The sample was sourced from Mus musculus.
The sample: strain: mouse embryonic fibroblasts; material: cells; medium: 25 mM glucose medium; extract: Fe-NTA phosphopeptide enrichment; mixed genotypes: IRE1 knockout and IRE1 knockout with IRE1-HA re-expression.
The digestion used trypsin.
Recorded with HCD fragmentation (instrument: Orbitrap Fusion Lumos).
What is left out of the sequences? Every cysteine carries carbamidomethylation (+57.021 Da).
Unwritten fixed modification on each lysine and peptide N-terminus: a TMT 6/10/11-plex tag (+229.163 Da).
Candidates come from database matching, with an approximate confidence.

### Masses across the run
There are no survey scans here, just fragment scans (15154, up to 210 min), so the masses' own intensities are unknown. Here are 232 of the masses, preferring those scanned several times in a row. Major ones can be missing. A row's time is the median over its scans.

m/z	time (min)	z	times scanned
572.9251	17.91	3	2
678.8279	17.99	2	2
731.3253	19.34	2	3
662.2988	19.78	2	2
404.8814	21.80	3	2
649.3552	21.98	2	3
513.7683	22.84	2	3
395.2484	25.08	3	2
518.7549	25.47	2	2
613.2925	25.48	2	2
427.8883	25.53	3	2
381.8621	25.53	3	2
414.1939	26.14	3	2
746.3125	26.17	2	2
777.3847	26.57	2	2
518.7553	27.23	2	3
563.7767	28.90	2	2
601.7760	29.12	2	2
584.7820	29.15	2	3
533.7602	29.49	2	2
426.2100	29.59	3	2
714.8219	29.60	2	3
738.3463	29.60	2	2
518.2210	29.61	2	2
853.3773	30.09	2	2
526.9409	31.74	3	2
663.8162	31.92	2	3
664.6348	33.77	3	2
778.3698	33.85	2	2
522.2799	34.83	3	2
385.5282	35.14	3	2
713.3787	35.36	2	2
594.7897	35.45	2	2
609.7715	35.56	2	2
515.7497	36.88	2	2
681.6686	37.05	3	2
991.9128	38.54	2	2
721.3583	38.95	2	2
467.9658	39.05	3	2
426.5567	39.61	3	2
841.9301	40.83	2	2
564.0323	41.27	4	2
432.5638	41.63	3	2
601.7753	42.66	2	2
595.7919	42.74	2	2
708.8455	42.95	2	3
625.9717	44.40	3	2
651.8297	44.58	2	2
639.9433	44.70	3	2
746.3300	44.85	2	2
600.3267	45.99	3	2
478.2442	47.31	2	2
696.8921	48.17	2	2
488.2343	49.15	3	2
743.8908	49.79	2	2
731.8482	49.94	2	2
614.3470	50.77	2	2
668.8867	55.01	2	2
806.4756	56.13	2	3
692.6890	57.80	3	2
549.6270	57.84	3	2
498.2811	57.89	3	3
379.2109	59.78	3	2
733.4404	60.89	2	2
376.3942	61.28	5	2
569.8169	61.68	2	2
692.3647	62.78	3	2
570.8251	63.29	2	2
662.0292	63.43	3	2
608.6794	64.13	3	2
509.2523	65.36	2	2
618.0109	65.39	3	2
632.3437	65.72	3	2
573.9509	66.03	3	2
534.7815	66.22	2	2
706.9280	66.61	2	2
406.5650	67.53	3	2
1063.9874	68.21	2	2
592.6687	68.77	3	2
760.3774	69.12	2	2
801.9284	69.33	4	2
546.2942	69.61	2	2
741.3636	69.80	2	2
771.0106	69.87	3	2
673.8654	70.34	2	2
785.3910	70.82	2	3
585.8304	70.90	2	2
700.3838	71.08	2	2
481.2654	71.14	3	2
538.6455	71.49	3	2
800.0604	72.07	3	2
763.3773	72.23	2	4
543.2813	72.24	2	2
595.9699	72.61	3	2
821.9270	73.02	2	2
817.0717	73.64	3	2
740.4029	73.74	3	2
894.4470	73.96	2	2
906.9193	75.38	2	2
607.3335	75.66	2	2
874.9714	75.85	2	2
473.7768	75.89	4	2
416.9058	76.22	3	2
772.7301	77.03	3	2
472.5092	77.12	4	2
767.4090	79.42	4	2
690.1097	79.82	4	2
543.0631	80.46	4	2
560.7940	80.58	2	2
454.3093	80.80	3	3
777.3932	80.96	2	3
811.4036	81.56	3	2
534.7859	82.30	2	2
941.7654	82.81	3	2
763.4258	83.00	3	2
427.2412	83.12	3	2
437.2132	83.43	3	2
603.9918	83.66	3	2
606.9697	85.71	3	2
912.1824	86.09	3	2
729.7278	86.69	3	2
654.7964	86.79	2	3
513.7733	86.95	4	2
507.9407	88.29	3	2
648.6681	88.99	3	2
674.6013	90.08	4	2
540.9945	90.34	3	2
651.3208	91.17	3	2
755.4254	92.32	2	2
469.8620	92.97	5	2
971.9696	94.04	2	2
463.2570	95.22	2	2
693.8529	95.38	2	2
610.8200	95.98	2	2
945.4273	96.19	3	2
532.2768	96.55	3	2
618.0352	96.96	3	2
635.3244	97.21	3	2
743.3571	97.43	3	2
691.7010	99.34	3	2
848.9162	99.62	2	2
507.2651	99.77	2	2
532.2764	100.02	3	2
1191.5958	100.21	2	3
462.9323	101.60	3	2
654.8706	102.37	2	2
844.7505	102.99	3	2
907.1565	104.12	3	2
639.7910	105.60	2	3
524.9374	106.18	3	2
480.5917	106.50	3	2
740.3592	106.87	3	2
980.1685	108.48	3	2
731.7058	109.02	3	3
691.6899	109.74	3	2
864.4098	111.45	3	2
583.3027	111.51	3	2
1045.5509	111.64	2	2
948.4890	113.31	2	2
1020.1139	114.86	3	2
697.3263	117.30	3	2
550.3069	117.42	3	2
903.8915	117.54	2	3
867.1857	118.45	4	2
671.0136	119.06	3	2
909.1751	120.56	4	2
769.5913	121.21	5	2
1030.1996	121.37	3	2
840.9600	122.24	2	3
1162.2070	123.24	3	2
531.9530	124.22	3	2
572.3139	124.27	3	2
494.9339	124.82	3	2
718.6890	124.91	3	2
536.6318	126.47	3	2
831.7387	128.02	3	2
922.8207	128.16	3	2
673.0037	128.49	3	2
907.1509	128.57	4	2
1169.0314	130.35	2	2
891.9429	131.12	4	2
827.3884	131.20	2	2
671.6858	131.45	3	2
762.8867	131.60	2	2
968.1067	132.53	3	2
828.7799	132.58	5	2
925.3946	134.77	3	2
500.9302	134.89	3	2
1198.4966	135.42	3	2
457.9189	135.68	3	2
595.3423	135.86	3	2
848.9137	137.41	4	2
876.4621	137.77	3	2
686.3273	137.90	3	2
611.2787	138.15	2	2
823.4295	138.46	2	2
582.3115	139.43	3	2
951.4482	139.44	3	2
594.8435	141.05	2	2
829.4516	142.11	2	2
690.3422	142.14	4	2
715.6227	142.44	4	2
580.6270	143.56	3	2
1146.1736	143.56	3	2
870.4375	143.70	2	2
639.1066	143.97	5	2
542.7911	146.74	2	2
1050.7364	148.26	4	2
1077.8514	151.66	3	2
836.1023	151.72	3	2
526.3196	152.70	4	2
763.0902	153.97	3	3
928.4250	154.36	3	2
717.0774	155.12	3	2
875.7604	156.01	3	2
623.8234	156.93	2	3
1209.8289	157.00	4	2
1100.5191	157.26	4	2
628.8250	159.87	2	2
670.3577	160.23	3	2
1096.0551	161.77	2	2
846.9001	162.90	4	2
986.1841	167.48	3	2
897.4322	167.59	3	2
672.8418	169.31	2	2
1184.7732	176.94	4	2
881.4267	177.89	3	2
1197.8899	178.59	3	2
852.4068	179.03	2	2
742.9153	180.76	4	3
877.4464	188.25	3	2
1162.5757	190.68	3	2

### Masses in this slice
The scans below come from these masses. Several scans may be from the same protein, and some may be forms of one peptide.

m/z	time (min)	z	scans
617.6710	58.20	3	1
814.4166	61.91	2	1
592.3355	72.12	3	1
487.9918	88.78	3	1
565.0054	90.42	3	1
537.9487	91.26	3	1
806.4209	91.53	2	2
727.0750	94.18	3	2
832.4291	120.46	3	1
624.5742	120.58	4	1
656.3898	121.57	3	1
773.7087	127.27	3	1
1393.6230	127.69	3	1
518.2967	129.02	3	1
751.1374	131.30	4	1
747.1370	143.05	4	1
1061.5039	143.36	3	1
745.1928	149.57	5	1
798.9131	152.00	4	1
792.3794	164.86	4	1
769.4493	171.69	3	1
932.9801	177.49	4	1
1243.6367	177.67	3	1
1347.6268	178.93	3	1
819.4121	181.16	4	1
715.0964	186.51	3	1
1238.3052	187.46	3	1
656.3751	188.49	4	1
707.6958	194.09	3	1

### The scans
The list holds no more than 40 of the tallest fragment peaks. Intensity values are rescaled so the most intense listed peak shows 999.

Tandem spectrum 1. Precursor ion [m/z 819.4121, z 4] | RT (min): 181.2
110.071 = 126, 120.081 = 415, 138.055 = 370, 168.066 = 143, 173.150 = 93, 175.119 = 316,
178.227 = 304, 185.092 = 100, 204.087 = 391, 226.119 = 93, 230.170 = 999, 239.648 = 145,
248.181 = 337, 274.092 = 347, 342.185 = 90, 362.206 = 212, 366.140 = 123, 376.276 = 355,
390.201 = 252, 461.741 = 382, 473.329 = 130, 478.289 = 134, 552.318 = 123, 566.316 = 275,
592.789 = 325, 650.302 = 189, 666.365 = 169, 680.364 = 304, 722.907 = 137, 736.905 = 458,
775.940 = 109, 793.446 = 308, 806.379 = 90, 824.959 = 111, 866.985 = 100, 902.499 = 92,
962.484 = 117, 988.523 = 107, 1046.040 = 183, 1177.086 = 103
What each peak is:
* 120.081 = imm. F
* 175.119 = y1
* 230.170 = tag ion
* 239.648 = y3++
* 342.185 = internal-PML
* 362.206 = a1
* 390.201 = b1
* 461.741 = y7++
* 478.289 = y3
* 566.316 = b6++
* 592.789 = y9++
* 650.302 = y10++
* 680.364 = b8++
* 736.905 = b9++
* 793.446 = b10++
* 806.379 = y6-NH3
* 866.985 = b11++
* 902.499 = b12++
* 962.484 = y23+++
* 988.523 = b14++
* 1046.040 = b15++
* 1177.086 = b17++
Suggested sequence: CPEGTKPMLIFAGDDFDVTEDFRR
Certainty: firm, 99%

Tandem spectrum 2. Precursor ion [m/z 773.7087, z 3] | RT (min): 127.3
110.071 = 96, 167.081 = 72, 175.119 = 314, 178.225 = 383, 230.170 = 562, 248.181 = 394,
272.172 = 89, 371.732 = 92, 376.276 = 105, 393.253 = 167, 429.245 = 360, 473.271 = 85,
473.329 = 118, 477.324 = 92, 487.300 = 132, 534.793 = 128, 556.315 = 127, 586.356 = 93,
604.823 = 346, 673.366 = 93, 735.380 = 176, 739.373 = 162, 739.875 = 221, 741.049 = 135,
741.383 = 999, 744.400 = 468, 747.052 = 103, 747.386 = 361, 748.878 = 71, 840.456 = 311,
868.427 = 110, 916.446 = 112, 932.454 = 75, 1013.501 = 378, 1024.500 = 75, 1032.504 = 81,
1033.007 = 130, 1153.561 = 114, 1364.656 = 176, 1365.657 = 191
What each peak is:
* 175.119 = y1
* 230.170 = tag ion
* 371.732 = b4++
* 429.245 = b5++
* 473.271 = b2
* 487.300 = y4
* 534.793 = b7++
* 586.356 = b3
* 604.823 = b9-H3PO4++
* 673.366 = y6
* 739.373 = b12-H3PO4++
* 739.875 = b12-H3PO4++ M+1
* 741.049 = prec-H3PO4+++
* 744.400 = y7
* 840.456 = b5-NH3
* 916.446 = y9
* 1013.501 = y10
* 1153.561 = y12-H3PO4
* 1364.656 = y14-H3PO4
* 1365.657 = y14-H3PO4 M+1
Suggested sequence: GWLRDPNAS(ph)PGDAGEQAIR
Certainty: firm, 99%

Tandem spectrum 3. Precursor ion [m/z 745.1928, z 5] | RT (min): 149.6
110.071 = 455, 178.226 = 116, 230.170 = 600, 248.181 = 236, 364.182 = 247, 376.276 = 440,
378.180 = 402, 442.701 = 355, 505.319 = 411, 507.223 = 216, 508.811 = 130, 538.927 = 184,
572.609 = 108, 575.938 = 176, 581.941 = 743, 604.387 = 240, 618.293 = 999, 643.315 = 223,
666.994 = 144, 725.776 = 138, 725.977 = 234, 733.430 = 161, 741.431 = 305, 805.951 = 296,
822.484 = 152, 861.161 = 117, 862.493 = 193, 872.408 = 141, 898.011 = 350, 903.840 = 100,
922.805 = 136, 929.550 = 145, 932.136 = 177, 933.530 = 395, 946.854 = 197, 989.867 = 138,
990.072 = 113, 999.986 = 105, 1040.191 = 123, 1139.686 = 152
What each peak is:
* 110.071 = imm. H
* 230.170 = tag ion
* 376.276 = y1
* 378.180 = b5++
* 442.701 = b6++
* 505.319 = y2
* 507.223 = b7++
* 538.927 = b10+++
* 581.941 = b11+++
* 604.387 = y3
* 618.293 = b4
* 643.315 = b13+++
* 666.994 = b14+++
* 733.430 = y4
* 741.431 = y11++
* 805.951 = y12++
* 822.484 = y18+++
* 862.493 = y13++
* 872.408 = b11++
* 898.011 = y14++
* 903.840 = y20+++
* 929.550 = y6
* 933.530 = y15++
* 946.854 = y21+++
* 989.867 = y22+++
* 990.072 = y16++
* 999.986 = b14++
* 1040.191 = b24+++
* 1139.686 = y8
Suggested sequence: ESGDHEEEDKEIAALEGERPLPVEVEK
Certainty: firm, 99%

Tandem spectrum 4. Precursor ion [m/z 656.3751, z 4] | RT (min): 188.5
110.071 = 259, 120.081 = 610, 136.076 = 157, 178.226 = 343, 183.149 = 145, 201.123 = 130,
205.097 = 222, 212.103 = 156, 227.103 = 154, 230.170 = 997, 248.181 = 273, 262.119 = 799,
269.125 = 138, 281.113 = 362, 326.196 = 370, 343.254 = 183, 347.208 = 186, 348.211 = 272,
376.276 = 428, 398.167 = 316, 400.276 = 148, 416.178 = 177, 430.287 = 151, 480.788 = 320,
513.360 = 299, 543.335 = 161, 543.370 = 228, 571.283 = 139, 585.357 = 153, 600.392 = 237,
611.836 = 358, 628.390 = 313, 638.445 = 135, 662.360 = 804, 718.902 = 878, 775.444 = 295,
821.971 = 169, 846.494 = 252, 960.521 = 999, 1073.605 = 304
What each peak is:
* 120.081 = imm. F
* 201.123 = internal-LS
* 230.170 = tag ion
* 376.276 = y1
* 400.276 = b2
* 480.788 = y6++
* 513.360 = b3
* 600.392 = b4
* 611.836 = y8++
* 662.360 = y9++
* 718.902 = y10++
* 775.444 = y11++
* 960.521 = b8
* 1073.605 = b9
Suggested sequence: GILSGTSDLLLTFDEAEVRK
Certainty: firm, 99%

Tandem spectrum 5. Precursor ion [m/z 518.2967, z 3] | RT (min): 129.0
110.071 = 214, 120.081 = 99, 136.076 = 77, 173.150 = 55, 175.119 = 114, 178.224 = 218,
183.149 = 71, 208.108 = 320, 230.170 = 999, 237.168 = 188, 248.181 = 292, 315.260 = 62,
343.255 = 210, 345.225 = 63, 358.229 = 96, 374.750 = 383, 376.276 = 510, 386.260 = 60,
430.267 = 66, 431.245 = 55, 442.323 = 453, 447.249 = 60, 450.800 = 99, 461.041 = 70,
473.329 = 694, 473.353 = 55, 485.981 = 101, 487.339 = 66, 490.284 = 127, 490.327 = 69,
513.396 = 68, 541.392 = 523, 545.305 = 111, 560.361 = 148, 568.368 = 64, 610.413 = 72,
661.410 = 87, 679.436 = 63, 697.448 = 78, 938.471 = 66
What each peak is:
* 230.170 = tag ion
* 237.168 = y2++
* 315.260 = a1
* 343.255 = b1
* 376.276 = y1
* 442.323 = b2
* 473.329 = y2
* 513.396 = a3
* 541.392 = b3
* 560.361 = y3
* 610.413 = b4-H2O
* 661.410 = y4
* 697.448 = b5-H3PO4
Suggested sequence: LVVSS(ph)PTSPK
Certainty: fair, 80%
Runners-up: LVVS(ph)SPTSPK [speculative, 20%]

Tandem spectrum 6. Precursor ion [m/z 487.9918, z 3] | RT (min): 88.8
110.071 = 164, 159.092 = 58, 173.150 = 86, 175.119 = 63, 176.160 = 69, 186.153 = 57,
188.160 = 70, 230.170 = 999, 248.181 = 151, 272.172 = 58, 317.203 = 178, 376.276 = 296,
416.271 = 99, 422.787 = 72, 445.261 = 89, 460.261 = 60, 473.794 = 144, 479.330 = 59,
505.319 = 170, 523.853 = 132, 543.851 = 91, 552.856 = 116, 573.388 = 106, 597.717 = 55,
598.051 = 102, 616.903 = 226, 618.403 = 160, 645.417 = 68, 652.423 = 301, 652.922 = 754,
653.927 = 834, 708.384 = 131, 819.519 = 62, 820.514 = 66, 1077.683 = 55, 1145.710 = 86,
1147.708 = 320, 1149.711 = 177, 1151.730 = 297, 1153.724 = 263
What each peak is:
* 230.170 = tag ion
* 317.203 = b1
* 376.276 = y1
* 416.271 = b2
* 422.787 = b4++
* 479.330 = b5++
* 505.319 = y2
* 523.853 = y5++
* 543.851 = b6++
* 573.388 = y6++
* 618.403 = y3
Suggested sequence: SVAKLEK
Certainty: firm, 98%

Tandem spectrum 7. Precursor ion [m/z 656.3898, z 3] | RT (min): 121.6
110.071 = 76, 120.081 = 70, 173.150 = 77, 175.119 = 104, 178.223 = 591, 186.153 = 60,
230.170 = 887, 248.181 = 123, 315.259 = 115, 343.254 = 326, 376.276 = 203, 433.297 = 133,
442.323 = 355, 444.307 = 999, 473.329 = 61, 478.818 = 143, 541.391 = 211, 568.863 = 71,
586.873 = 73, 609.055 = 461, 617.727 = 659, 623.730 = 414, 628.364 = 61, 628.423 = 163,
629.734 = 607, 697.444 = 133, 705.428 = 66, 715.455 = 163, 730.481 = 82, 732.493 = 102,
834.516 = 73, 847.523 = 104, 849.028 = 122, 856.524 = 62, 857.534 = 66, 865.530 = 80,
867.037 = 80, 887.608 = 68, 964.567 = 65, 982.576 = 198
What each peak is:
* 230.170 = tag ion
* 315.259 = a1
* 343.254 = b1
* 376.276 = y1
* 433.297 = y2
* 442.323 = b2
* 444.307 = y4++
* 478.818 = y5-H3PO4++
* 541.391 = b3
* 623.730 = prec-H3PO4+++
* 628.423 = b4
* 697.444 = b5-H2O
* 715.455 = b5
* 887.608 = y4
* 982.576 = b8-H3PO4
Suggested sequence: LVVSSPTS(ph)PKGK
Certainty: good, 95%

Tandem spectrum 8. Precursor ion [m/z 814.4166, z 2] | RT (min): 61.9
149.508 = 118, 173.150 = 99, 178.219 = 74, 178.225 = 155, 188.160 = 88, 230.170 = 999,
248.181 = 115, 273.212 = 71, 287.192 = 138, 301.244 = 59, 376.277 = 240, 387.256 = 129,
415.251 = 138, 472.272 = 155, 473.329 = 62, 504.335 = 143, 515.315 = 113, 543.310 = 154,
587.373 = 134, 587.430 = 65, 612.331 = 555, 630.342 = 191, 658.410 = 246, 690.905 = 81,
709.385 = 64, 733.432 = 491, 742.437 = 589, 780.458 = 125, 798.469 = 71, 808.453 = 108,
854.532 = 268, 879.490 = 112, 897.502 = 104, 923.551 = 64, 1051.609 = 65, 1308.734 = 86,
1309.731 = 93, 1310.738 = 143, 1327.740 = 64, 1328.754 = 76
What each peak is:
* 230.170 = tag ion
* 287.192 = b1
* 376.277 = y1
* 387.256 = a2
* 415.251 = b2
* 472.272 = b3
* 504.335 = y2
* 515.315 = a4
* 543.310 = b4
* 587.373 = y3-CH4SO
* 612.331 = b5-H3PO4
* 658.410 = y4-CH4SO
* 709.385 = b6-H3PO4
* 808.453 = b7-H3PO4
* 854.532 = y6-CH4SO
* 879.490 = b8-H3PO4
Suggested sequence: GQGAS(ph)PVAM(ox)QK
Certainty: firm, 99%

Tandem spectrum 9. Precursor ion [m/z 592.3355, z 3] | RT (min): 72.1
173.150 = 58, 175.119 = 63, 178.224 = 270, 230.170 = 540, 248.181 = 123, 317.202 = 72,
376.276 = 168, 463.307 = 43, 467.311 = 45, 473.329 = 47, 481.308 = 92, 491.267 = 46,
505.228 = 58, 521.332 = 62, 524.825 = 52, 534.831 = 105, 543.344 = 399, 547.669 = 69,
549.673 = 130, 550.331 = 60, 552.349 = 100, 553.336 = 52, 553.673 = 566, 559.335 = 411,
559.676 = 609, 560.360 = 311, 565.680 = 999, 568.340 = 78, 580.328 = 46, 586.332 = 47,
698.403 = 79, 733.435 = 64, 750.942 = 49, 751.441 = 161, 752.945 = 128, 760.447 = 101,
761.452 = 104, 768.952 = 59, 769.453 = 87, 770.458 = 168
What each peak is:
* 230.170 = tag ion
* 317.202 = b1
* 376.276 = y1
* 463.307 = y2
* 481.308 = b5++
* 491.267 = b3
* 524.825 = b6++
* 559.335 = b7-H3PO4++
* 559.676 = prec-H3PO4+++
* 560.360 = y3
* 586.332 = y6++
Suggested sequence: SSSLKSS(ph)PSK
Certainty: good, 95%

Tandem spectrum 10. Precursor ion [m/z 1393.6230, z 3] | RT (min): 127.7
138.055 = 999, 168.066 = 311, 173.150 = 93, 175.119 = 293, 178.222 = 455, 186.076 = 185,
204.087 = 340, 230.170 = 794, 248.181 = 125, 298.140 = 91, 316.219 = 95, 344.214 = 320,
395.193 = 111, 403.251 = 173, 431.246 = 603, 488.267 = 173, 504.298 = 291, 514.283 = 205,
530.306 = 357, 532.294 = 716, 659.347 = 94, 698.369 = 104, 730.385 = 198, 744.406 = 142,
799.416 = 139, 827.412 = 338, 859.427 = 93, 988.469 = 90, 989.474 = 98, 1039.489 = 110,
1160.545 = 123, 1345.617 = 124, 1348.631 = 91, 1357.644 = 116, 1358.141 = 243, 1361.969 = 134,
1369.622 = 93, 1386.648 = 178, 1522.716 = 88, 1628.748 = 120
What each peak is:
* 175.119 = y1
* 230.170 = tag ion
* 298.140 = internal-PAE
* 316.219 = a1
* 344.214 = b1
* 395.193 = internal-PPAE
* 403.251 = a2
* 431.246 = b2
* 504.298 = a3
* 514.283 = b3-H2O
* 530.306 = y5
* 532.294 = b3
* 659.347 = y6
* 698.369 = b5-H3PO4
* 730.385 = y7
* 744.406 = y12++
* 827.412 = b6-H3PO4
* 859.427 = y8
* 988.469 = y9
* 989.474 = y9 M+1
* 1039.489 = b8-H3PO4
* 1348.631 = y23-NH3++
Suggested sequence: NSTPS(ph)EPDSGQGPPAEEEEGEEEAAKEEAEAQGVR
Certainty: good, 85%

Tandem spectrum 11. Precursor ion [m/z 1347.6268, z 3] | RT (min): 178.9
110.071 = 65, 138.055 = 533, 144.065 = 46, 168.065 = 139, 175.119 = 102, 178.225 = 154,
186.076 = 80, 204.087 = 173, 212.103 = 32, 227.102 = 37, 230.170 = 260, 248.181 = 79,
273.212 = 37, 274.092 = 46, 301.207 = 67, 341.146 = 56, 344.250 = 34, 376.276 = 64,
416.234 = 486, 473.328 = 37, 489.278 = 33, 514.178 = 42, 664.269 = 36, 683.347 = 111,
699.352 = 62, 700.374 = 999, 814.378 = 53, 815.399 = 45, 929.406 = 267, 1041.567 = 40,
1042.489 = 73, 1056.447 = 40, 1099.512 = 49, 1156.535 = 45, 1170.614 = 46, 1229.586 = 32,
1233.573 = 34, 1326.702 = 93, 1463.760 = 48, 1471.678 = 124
What each peak is:
* 110.071 = imm. H
* 175.119 = y1
* 212.103 = internal-PN
* 227.102 = internal-EP
* 230.170 = tag ion
* 273.212 = a1
* 301.207 = b1
* 341.146 = internal-PEN
* 416.234 = b2
* 489.278 = y4
* 514.178 = internal-PGEDD
* 664.269 = internal-PENEHG
* 683.347 = y6-NH3
* 699.352 = b5
* 700.374 = y6
* 814.378 = b6
* 815.399 = y7
* 929.406 = b7
* 1041.567 = y9
* 1042.489 = b8
* 1099.512 = b9
* 1156.535 = b10
* 1170.614 = y10
* 1326.702 = y12
* 1463.760 = y13
* 1471.678 = b13
Suggested sequence: ADPGEDDLGGTVDIVES(ph)EPENEHGVELLDPNNSIR
Certainty: good, 90%

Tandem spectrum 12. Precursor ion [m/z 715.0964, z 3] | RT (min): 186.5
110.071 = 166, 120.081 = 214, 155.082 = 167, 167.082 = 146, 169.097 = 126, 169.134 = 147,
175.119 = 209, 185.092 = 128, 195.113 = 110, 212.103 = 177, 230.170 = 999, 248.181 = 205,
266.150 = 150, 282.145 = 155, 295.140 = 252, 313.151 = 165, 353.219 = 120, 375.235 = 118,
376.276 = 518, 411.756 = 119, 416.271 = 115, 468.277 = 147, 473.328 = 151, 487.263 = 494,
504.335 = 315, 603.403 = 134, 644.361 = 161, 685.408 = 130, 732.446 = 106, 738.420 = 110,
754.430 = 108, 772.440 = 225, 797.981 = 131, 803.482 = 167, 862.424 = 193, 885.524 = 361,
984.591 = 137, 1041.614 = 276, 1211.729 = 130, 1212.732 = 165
What each peak is:
* 230.170 = tag ion
* 376.276 = y1
* 504.335 = y2
* 603.403 = y3
* 685.408 = b4
* 732.446 = y4
* 754.430 = b5-H2O
* 772.440 = b5
* 803.482 = y5
* 885.524 = b6
* 984.591 = b7
* 1041.614 = b8
Suggested sequence: LQVDSLVGLSVAEVQK
Certainty: firm, 99%

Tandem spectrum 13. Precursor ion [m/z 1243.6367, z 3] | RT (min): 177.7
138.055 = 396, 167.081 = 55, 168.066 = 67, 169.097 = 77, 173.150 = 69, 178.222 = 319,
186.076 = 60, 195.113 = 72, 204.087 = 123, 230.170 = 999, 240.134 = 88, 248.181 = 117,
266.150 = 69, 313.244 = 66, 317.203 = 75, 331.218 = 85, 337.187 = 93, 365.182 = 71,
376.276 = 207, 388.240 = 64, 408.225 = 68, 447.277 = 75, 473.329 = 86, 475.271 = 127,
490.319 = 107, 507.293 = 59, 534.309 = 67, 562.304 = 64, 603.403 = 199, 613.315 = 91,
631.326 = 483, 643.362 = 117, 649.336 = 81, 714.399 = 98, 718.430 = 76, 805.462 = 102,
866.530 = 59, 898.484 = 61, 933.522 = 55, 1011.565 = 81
What each peak is:
* 230.170 = tag ion
* 331.218 = b1
* 376.276 = y1
* 388.240 = b2
* 447.277 = a3
* 475.271 = b3
* 490.319 = y2
* 534.309 = a4
* 562.304 = b4
* 603.403 = y3
* 631.326 = b5-H2O
* 649.336 = b5
* 718.430 = y4
* 805.462 = y5
* 933.522 = y6
Suggested sequence: TGSSSPPGGLSKPGSQLDSM(ox)LGS(ph)LQSDLNK
Certainty: speculative, 25%
Runners-up: TGSSSPPGGLSKPGSQLDS(ph)M(ox)LGSLQSDLNK [speculative, 15%]; TGSSSPPGGLS(ph)KPGSQLDSM(ox)LGSLQSDLNK [speculative, 15%]; TGSSS(ph)PPGGLSKPGSQLDSM(ox)LGSLQSDLNK [speculative, 15%]

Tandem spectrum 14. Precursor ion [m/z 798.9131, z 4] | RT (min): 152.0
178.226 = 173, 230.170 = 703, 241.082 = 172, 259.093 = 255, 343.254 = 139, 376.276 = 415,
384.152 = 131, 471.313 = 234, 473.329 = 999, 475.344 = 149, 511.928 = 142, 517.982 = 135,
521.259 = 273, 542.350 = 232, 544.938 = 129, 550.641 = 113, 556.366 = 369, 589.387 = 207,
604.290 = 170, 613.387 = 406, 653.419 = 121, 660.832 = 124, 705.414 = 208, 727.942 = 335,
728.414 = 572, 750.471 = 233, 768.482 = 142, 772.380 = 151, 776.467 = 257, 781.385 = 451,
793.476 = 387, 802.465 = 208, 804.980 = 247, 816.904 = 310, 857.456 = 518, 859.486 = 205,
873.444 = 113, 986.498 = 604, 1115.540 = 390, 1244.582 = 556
What each peak is:
* 230.170 = tag ion
* 241.082 = internal-EE-H2O
* 259.093 = internal-EE
* 343.254 = b1
* 376.276 = y1
* 471.313 = b2
* 473.329 = y2
* 542.350 = b3
* 550.641 = y10+++
* 556.366 = y3-H3PO4
* 613.387 = b4
* 653.419 = y4-H3PO4
* 705.414 = internal-PSYK
* 727.942 = y9-H3PO4++
* 728.414 = b5
* 750.471 = y5-H3PO4
* 776.467 = y10-H3PO4++
* 802.465 = internal-PPSYK
* 804.980 = y11-H3PO4++
* 857.456 = b6
* 986.498 = b7
* 1115.540 = b8
* 1244.582 = b9
Suggested sequence: LQAADEEEELEGPPSYKPPT(ph)PK
Certainty: good, 95%

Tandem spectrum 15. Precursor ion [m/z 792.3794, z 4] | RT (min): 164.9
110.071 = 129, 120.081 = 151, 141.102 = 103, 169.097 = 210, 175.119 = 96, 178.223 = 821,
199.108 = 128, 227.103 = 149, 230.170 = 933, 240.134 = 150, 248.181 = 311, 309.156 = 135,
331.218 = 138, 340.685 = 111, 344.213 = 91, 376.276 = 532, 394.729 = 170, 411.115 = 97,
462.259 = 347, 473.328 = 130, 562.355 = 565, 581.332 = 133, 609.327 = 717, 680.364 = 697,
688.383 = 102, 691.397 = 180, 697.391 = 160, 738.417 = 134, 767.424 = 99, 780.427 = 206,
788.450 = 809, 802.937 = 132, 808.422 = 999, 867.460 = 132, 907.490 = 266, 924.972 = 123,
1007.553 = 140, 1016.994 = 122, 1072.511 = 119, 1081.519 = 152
What each peak is:
* 120.081 = imm. F
* 199.108 = internal-EP-CO
* 227.103 = internal-EP
* 230.170 = tag ion
* 331.218 = b1
* 376.276 = y1
* 394.729 = y4++
* 462.259 = b2
* 562.355 = y2
* 581.332 = a3
* 609.327 = b3
* 680.364 = b4
* 688.383 = internal-ESKN
* 691.397 = y3
* 738.417 = y8++
* 780.427 = a5
* 788.450 = y4
* 802.937 = y9++
* 808.422 = b5
* 867.460 = y10++
* 907.490 = b6
* 924.972 = y11++
* 1016.994 = y13-H3PO4++
* 1081.519 = y14-H3PO4++
Suggested sequence: TMFAQVES(ph)DDEESKNEPEWK
Certainty: firm, 99%

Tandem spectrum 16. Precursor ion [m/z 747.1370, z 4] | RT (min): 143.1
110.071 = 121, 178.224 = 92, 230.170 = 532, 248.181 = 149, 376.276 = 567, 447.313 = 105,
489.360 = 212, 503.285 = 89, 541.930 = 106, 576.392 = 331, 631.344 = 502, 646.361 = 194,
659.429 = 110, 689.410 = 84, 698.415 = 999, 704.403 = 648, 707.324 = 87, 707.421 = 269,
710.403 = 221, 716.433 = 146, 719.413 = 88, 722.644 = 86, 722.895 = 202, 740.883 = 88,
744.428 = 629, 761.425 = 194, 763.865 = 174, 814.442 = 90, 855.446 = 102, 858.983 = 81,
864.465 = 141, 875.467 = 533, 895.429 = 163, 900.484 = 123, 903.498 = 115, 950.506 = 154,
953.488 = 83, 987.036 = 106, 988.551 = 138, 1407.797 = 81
What each peak is:
* 110.071 = imm. H
* 230.170 = tag ion
* 376.276 = y1
* 503.285 = b2
* 631.344 = b4
* 704.403 = y8++
* 710.403 = y4
* 716.433 = a5
* 722.644 = prec-H3PO4++++
* 722.895 = prec-H3PO4++++ M+1
* 740.883 = b12-H3PO4++
* 744.428 = b5
* 761.425 = y9++
* 864.465 = y11-H3PO4++
* 875.467 = b6
* 950.506 = y13-H3PO4++
* 953.488 = y6
* 988.551 = b7
* 1407.797 = y8
Suggested sequence: LCAGIMITAS(ph)HNPKQDNGYK
Certainty: good, 95%
Runners-up: LCAGIMIT(ph)ASHNPKQDNGYK [speculative, 5%]

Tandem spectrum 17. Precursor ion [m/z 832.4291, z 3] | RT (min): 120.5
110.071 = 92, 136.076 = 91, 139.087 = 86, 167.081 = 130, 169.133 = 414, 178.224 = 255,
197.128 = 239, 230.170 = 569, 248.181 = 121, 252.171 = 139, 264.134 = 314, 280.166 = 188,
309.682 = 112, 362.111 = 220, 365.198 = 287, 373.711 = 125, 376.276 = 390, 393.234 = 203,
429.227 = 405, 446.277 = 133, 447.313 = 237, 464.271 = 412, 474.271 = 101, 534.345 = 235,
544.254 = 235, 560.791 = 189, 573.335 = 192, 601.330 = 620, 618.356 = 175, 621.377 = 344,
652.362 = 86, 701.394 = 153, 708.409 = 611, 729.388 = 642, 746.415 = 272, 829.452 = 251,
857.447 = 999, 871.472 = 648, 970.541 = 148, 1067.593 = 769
What each peak is:
* 110.071 = imm. H
* 136.076 = imm. Y
* 169.133 = internal-PV-CO
* 197.128 = internal-PV
* 230.170 = tag ion
* 362.111 = internal-PPS(ph)
* 365.198 = b4++
* 376.276 = y1
* 393.234 = b1
* 429.227 = b5++
* 447.313 = y2
* 464.271 = b2
* 534.345 = y3
* 560.791 = b8-H3PO4++
* 573.335 = a3
* 601.330 = b3
* 621.377 = y4
* 701.394 = a4
* 708.409 = y5
* 729.388 = b4
* 829.452 = a5
* 857.447 = b5
* 871.472 = y6
* 970.541 = y7
* 1067.593 = y8
Suggested sequence: YAHQQPPS(ph)PLPVYSSSAK
Certainty: firm, 99%

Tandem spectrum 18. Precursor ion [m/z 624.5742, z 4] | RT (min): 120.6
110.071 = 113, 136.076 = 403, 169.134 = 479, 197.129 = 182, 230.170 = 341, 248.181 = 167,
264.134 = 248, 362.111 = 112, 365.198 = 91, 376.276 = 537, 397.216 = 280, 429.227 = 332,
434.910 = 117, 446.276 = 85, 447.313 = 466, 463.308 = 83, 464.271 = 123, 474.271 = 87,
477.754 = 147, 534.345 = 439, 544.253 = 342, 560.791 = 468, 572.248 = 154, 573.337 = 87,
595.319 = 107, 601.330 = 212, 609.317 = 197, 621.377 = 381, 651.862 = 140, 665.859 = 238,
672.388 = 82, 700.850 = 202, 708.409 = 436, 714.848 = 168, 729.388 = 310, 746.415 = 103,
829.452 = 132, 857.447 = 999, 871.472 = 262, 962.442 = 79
The same neutral mass as scan 17, in a different charge state and at about the same time. The peaks in common include that scan's b5, b5++, y1, y2, y3, y4, y5 and y6.
What each peak is:
* 110.071 = imm. H
* 136.076 = imm. Y
* 169.134 = internal-PV-CO
* 197.129 = internal-PV
* 230.170 = tag ion
* 362.111 = internal-PPS(ph)
* 365.198 = b4++
* 376.276 = y1
* 429.227 = b5++
* 447.313 = y2
* 464.271 = b2
* 477.754 = b6++
* 534.345 = y3
* 560.791 = b8-H3PO4++
* 572.248 = internal-PPS(ph)PL
* 573.337 = a3
* 601.330 = b3
* 609.317 = b9-H3PO4++
* 621.377 = y4
* 665.859 = b10-H3PO4++
* 708.409 = y5
* 714.848 = b10++
* 729.388 = b4
* 829.452 = a5
* 857.447 = b5
* 871.472 = y6
Suggested sequence: YAHQQPPS(ph)PLPVYSSSAK
Certainty: firm, 99%

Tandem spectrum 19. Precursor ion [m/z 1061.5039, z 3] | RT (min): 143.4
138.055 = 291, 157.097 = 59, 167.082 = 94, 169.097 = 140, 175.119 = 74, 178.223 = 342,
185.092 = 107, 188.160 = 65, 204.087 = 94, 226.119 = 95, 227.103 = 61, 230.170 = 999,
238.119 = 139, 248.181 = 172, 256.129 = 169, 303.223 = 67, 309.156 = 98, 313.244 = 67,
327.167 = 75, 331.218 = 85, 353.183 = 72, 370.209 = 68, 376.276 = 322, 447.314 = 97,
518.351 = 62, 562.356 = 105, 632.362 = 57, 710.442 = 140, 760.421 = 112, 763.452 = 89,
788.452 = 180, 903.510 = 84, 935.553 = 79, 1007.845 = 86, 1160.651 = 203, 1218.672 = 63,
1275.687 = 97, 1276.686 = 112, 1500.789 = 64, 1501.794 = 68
What each peak is:
* 230.170 = tag ion
* 303.223 = a1
* 331.218 = b1
* 376.276 = y1
* 562.356 = y2
* 632.362 = b4-CH4SO
* 760.421 = b5-CH4SO
* 788.452 = y4
Suggested sequence: TM(ox)FAQVES(ph)DDEESKNEPEWK
Certainty: speculative, 30%
Runners-up: TM(ox)FAQVESDDEES(ph)KNEPEWK [speculative, 25%]

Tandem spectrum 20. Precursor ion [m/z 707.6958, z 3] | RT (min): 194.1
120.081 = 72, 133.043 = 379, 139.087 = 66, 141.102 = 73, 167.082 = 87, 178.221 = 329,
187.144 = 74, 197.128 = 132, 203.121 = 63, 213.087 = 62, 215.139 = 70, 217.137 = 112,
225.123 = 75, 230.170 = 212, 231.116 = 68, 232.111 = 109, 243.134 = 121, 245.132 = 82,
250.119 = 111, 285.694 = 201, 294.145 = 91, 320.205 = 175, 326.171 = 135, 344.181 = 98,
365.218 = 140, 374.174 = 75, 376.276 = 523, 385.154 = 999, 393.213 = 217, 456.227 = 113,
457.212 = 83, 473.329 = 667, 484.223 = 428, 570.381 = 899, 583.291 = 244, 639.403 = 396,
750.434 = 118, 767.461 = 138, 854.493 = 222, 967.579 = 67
What each peak is: none
Suggested sequence: unidentified

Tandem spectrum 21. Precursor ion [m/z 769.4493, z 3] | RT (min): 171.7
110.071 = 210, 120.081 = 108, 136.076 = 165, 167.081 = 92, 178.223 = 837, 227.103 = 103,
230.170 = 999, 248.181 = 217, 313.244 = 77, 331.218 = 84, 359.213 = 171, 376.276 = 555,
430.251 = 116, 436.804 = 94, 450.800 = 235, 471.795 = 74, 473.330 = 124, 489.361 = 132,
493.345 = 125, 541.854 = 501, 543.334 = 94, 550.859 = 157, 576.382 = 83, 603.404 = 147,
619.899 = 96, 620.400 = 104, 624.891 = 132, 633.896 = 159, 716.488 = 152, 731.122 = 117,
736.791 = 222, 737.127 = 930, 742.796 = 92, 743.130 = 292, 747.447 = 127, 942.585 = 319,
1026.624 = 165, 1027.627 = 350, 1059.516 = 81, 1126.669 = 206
What each peak is:
* 230.170 = tag ion
* 331.218 = a1
* 359.213 = b1
* 376.276 = y1
* 430.251 = b2
* 450.800 = b4++
* 471.795 = y6++
* 489.361 = y2
* 541.854 = b6-H3PO4++
* 543.334 = b3
* 603.404 = y3
* 633.896 = b8-H3PO4++
* 716.488 = y4
* 736.791 = prec-H3PO4+++
* 942.585 = y6
* 1126.669 = y8
Suggested sequence: EALKIS(ph)PSPELNLK
Certainty: good, 95%

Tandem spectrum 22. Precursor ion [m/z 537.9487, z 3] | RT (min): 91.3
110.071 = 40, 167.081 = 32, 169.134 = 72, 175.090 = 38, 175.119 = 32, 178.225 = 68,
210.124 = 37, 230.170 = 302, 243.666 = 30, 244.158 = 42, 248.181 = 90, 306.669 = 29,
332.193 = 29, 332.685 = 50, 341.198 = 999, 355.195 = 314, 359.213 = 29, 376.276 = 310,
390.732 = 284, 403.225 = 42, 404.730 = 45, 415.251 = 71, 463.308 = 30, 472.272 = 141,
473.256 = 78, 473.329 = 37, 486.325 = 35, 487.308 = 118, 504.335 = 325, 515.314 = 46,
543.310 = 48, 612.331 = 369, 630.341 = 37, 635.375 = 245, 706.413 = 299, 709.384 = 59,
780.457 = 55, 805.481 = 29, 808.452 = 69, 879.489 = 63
Relative to scan 8, this peptide measures about 15.99 Da lighter. Recurring here: that scan's b2, b3, b4, y1 and y2.
What each peak is:
* 230.170 = tag ion
* 244.158 = y2-NH3++
* 376.276 = y1
* 415.251 = b2
* 472.272 = b3
* 486.325 = y2-H2O
* 487.308 = y2-NH3
* 504.335 = y2
* 515.314 = a4
* 543.310 = b4
* 612.331 = b5-H3PO4
* 635.375 = y3
* 706.413 = y4
* 709.384 = b6-H3PO4
* 805.481 = y5
* 808.452 = b7-H3PO4
* 879.489 = b8-H3PO4
Suggested sequence: GQGAS(ph)PVAMQK
Certainty: firm, 99%

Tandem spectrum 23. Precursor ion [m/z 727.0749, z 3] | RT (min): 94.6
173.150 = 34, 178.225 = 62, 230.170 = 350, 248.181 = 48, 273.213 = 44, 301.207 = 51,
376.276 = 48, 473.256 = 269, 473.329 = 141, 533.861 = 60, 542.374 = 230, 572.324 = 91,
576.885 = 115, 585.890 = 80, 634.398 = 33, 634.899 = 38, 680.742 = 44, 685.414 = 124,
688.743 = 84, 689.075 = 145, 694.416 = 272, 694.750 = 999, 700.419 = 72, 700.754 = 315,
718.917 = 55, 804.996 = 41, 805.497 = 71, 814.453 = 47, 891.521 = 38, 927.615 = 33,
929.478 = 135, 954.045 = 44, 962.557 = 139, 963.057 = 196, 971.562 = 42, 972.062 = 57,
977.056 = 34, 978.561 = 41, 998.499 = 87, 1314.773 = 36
What each peak is:
* 230.170 = tag ion
* 273.213 = a1
* 301.207 = b1
* 376.276 = y1
* 473.256 = b3
* 473.329 = y2
* 533.861 = y5-NH3++
* 542.374 = y5++
* 572.324 = b4
* 576.885 = y6-H3PO4++
* 634.398 = y7-H3PO4++
* 634.899 = y7-H3PO4++ M+1
* 685.414 = b5
* 694.416 = prec-H3PO4+++
* 804.996 = y10-H3PO4++
* 805.497 = y10-H3PO4++ M+1
* 814.453 = b6
* 929.478 = b7
* 998.499 = b8-H3PO4
Suggested sequence: AGDVLEDS(ph)PKRPK
Certainty: firm, 99%

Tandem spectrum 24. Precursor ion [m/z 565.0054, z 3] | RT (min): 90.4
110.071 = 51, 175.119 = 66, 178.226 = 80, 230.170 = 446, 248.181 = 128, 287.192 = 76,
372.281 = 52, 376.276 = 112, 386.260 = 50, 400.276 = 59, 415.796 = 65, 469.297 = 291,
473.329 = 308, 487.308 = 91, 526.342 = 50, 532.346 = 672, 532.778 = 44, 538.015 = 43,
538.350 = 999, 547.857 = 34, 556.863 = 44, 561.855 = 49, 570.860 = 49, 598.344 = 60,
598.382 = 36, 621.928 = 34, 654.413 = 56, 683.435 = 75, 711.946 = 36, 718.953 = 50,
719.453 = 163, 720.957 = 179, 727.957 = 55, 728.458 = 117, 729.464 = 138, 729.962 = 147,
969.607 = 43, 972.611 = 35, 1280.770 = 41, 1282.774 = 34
What each peak is:
* 230.170 = tag ion
* 287.192 = b1
* 372.281 = a2
* 376.276 = y1
* 400.276 = b2
* 415.796 = y3++
* 469.297 = b3-H3PO4
* 473.329 = y2
* 532.346 = prec-H3PO4+++
* 561.855 = b7-H3PO4++
* 598.382 = y7-H3PO4++
* 654.413 = internal-PAQK
Suggested sequence: GLS(ph)PAQKPK
Certainty: firm, 99%

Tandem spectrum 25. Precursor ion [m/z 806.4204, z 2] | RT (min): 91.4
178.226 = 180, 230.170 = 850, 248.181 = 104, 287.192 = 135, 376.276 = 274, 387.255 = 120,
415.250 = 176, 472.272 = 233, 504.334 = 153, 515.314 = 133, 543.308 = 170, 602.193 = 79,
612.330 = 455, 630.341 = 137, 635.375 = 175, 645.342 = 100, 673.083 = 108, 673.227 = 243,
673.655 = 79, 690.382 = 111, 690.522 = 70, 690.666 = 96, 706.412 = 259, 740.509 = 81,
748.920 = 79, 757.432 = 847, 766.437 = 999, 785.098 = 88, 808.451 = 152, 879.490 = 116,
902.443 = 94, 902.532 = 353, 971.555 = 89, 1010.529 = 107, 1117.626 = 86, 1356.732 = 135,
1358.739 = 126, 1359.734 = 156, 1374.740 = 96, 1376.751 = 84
Same neutral mass as scan 22, in a different charge state and at about the same time. Shared peaks include that scan's b2, b3, b4, y1, y2, y3 and y4.
What each peak is:
* 230.170 = tag ion
* 287.192 = b1
* 376.276 = y1
* 387.255 = a2
* 415.250 = b2
* 472.272 = b3
* 504.334 = y2
* 515.314 = a4
* 543.308 = b4
* 612.330 = b5-H3PO4
* 635.375 = y3
* 706.412 = y4
* 757.432 = prec-H3PO4++
* 808.451 = b7-H3PO4
* 879.490 = b8-H3PO4
* 902.532 = y6
* 971.555 = y7-H3PO4
* 1010.529 = b9-H3PO4
Suggested sequence: GQGAS(ph)PVAMQK
Certainty: firm, 99%

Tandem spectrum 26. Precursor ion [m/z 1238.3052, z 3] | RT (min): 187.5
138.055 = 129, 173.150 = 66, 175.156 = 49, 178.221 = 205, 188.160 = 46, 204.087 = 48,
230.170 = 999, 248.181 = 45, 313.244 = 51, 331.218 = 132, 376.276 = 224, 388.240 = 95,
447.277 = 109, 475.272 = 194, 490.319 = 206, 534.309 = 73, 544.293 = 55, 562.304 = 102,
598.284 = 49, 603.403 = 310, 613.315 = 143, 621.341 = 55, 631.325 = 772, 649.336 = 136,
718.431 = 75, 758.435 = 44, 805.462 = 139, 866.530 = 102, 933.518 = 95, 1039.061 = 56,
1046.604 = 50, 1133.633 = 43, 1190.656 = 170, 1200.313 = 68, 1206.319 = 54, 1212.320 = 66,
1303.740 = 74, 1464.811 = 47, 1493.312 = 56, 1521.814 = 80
What each peak is:
* 230.170 = tag ion
* 331.218 = b1
* 376.276 = y1
* 388.240 = b2
* 447.277 = a3
* 475.272 = b3
* 490.319 = y2
* 534.309 = a4
* 544.293 = b4-H2O
* 562.304 = b4
* 598.284 = internal-PGSQLD
* 603.403 = y3
* 621.341 = a5
* 631.325 = b5-H2O
* 649.336 = b5
* 718.431 = y4
* 805.462 = y5
* 933.518 = y6
* 1046.604 = y7
* 1133.633 = y8
* 1190.656 = y9
* 1303.740 = y10
* 1521.814 = y12
Suggested sequence: TGSSSPPGGLS(ph)KPGSQLDSMLGSLQSDLNK
Certainty: tentative, 45%
Runners-up: TGSSSPPGGLSKPGS(ph)QLDSMLGSLQSDLNK [tentative, 40%]; TGSSS(ph)PPGGLSKPGSQLDSMLGSLQSDLNK [speculative, 10%]

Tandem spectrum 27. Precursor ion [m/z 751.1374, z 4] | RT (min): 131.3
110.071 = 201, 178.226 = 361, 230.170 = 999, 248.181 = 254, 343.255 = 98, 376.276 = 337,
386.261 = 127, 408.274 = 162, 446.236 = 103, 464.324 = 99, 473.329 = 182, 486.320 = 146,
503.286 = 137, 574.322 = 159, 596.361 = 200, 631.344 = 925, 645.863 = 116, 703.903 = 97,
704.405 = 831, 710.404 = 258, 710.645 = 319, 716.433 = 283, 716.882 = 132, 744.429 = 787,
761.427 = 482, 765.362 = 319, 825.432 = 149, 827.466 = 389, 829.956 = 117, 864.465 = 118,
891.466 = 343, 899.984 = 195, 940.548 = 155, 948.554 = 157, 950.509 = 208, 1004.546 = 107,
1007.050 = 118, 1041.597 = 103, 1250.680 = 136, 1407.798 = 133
Compared with scan 16, this peptide measures about 16.00 Da heavier. Shared peaks include scan 16's b2, b4, b5, y1, y4, y8, y8++ and y9++. Moved by the same mass: scan 16's b6 to 891.466, b7 to 1004.546.
What each peak is:
* 110.071 = imm. H
* 230.170 = tag ion
* 343.255 = b1
* 376.276 = y1
* 503.286 = b2
* 574.322 = b3
* 596.361 = y3
* 631.344 = b4
* 704.405 = y8++
* 710.404 = y4
* 716.433 = a5
* 744.429 = b5
* 761.427 = y9++
* 825.432 = y5
* 827.466 = b6-CH4SO
* 829.956 = y10++
* 864.465 = y11-H3PO4++
* 891.466 = b6
* 899.984 = y12-H3PO4++
* 940.548 = b7-CH4SO
* 950.509 = y13-H3PO4++
* 1004.546 = b7
* 1007.050 = y14-H3PO4++
* 1041.597 = b8-CH4SO
* 1407.798 = y8
Suggested sequence: LCAGIM(ox)ITAS(ph)HNPKQDNGYK
Certainty: firm, 98%

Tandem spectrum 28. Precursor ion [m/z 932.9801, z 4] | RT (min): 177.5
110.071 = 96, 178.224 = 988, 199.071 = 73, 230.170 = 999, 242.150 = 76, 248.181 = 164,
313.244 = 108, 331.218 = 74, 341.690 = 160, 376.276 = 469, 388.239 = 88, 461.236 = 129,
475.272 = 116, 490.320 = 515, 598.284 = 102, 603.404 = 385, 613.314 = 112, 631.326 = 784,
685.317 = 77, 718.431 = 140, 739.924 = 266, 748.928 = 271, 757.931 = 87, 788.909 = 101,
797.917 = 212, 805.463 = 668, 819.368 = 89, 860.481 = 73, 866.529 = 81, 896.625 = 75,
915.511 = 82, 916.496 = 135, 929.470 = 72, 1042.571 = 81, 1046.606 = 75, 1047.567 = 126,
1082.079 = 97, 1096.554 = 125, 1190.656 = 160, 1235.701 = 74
What each peak is:
* 230.170 = tag ion
* 242.150 = internal-QL
* 331.218 = b1
* 376.276 = y1
* 388.239 = b2
* 475.272 = b3
* 490.320 = y2
* 598.284 = internal-PGSQLD
* 603.404 = y3
* 631.326 = b5-H3PO4
* 718.431 = y4
* 748.928 = b12-H3PO4++
* 788.909 = b12-H2O++
* 797.917 = b12++
* 805.463 = y5
* 915.511 = y6-H2O
* 916.496 = y6-NH3
* 1046.606 = y7
* 1047.567 = b18-H3PO4++
* 1096.554 = b18++
* 1190.656 = y9
Suggested sequence: TGSSS(ph)PPGGLSKPGSQLDSM(ox)LGSLQSDLNK
Certainty: tentative, 60%
Runners-up: TGSS(ph)SPPGGLSKPGSQLDSM(ox)LGSLQSDLNK [speculative, 30%]

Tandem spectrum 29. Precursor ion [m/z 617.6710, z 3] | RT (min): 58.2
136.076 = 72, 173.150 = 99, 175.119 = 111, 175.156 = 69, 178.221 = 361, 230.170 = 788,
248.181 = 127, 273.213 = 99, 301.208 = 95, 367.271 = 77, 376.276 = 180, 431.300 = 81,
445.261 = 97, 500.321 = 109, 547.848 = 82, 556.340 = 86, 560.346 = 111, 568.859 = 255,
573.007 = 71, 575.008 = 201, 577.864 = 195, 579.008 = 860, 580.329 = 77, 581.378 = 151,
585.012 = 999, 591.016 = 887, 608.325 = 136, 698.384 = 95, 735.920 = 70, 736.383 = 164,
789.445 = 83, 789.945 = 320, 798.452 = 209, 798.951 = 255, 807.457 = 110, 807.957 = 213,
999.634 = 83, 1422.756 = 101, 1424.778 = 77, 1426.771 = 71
What each peak is:
* 136.076 = imm. Y
* 230.170 = tag ion
* 273.213 = a1
* 301.208 = b1
* 367.271 = y2++
* 376.276 = y1
* 431.300 = y3++
* 445.261 = b3
* 580.329 = a4
* 585.012 = prec-H3PO4+++
* 608.325 = b4
* 736.383 = b5
Suggested sequence: ASGYQSS(ph)QKK
Certainty: fair, 65%
Runners-up: ASGYQS(ph)SQKK [speculative, 35%]

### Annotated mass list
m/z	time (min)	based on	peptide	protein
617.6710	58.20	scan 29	ASGYQSS(ph)QKK (site uncertain)	Hdgf
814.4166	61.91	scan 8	GQGAS(ph)PVAM(ox)QK	Vcl
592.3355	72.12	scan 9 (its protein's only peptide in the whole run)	SSSLKSS(ph)PSK	Pip5k1c (rests on one peptide)
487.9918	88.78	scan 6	SVAKLEK	Tpm3 (or a close relative)
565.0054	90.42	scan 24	GLS(ph)PAQKPK	Znf638
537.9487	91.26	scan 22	GQGAS(ph)PVAMQK	Vcl
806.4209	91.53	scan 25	GQGAS(ph)PVAMQK	Vcl
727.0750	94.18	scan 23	AGDVLEDS(ph)PKRPK	Hdgf
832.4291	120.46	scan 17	YAHQQPPS(ph)PLPVYSSSAK	Pxn
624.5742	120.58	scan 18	YAHQQPPS(ph)PLPVYSSSAK	Pxn
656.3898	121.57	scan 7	LVVSSPTS(ph)PKGK	Plekhm1
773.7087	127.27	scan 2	GWLRDPNAS(ph)PGDAGEQAIR	Vcl
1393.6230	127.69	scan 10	NSTPS(ph)EPDSGQGPPAEEEEGEEEAAKEEAEAQGVR	Hdgf
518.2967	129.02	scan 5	LVVSS(ph)PTSPK (site uncertain)	Plekhm1
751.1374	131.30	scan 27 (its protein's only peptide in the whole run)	LCAGIM(ox)ITAS(ph)HNPKQDNGYK	Pgm2 (rests on one peptide)
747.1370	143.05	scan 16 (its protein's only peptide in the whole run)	LCAGIMITAS(ph)HNPKQDNGYK (site uncertain)	Pgm2 (rests on one peptide)
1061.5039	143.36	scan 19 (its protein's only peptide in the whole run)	TM(ox)FAQVES(ph)DDEESKNEPEWK (only a guess)	Wdr70, if the peptide is right (rests on one peptide)
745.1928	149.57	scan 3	ESGDHEEEDKEIAALEGERPLPVEVEK	Hdgf
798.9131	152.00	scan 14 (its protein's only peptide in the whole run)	LQAADEEEELEGPPSYKPPT(ph)PK	Nectin2 (rests on one peptide)
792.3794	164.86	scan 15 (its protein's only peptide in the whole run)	TMFAQVES(ph)DDEESKNEPEWK	Wdr70 (rests on one peptide)
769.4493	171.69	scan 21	EALKIS(ph)PSPELNLK	Znf638
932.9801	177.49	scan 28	TGSSS(ph)PPGGLSKPGSQLDSM(ox)LGSLQSDLNK (site uncertain)	Pxn
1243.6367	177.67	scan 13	TGSSSPPGGLSKPGSQLDSM(ox)LGS(ph)LQSDLNK (only a guess)	Pxn, if the peptide is right
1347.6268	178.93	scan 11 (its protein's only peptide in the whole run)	ADPGEDDLGGTVDIVES(ph)EPENEHGVELLDPNNSIR	Zfx (rests on one peptide)
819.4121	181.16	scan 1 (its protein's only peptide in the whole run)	CPEGTKPMLIFAGDDFDVTEDFRR	Rpf2 (rests on one peptide)
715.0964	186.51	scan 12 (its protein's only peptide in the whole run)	LQVDSLVGLSVAEVQK	Msln (rests on one peptide)
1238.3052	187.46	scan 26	TGSSSPPGGLS(ph)KPGSQLDSMLGSLQSDLNK (site uncertain)	Pxn
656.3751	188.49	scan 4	GILSGTSDLLLTFDEAEVRK	Vcl
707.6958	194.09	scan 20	unknown	-

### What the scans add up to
- Scans 2, 4, 8, 22 and 25: 3 peptides of Vinculin (Vcl, Q64727). These scans cover residues 114-133, 282-300 and 342-352 of its 1066 residues.
- Scans 3, 10, 23 and 29: 4 peptides of Hepatoma-derived growth factor (Hdgf, P51859). These scans cover residues 97-106 and 158-232 of its 237 residues.
- Scans 5 and 7: 2 peptides of Pleckstrin homology domain-containing family M member 1 (Plekhm1, Q7TSI1). These scans cover residues 429-440 of its 1074 residues.
- Scans 17, 18, 26 and 28: 2 peptides of Paxillin (Pxn, Q8VI36). These scans cover residues 76-93 and 318-347 of its 591 residues. Scan 13 may belong here too.
- Scans 21 and 24: 2 peptides of Zinc finger protein 638 (Znf638, Q61464). These scans cover residues 604-612 and 1564-1577 of its 1960 residues.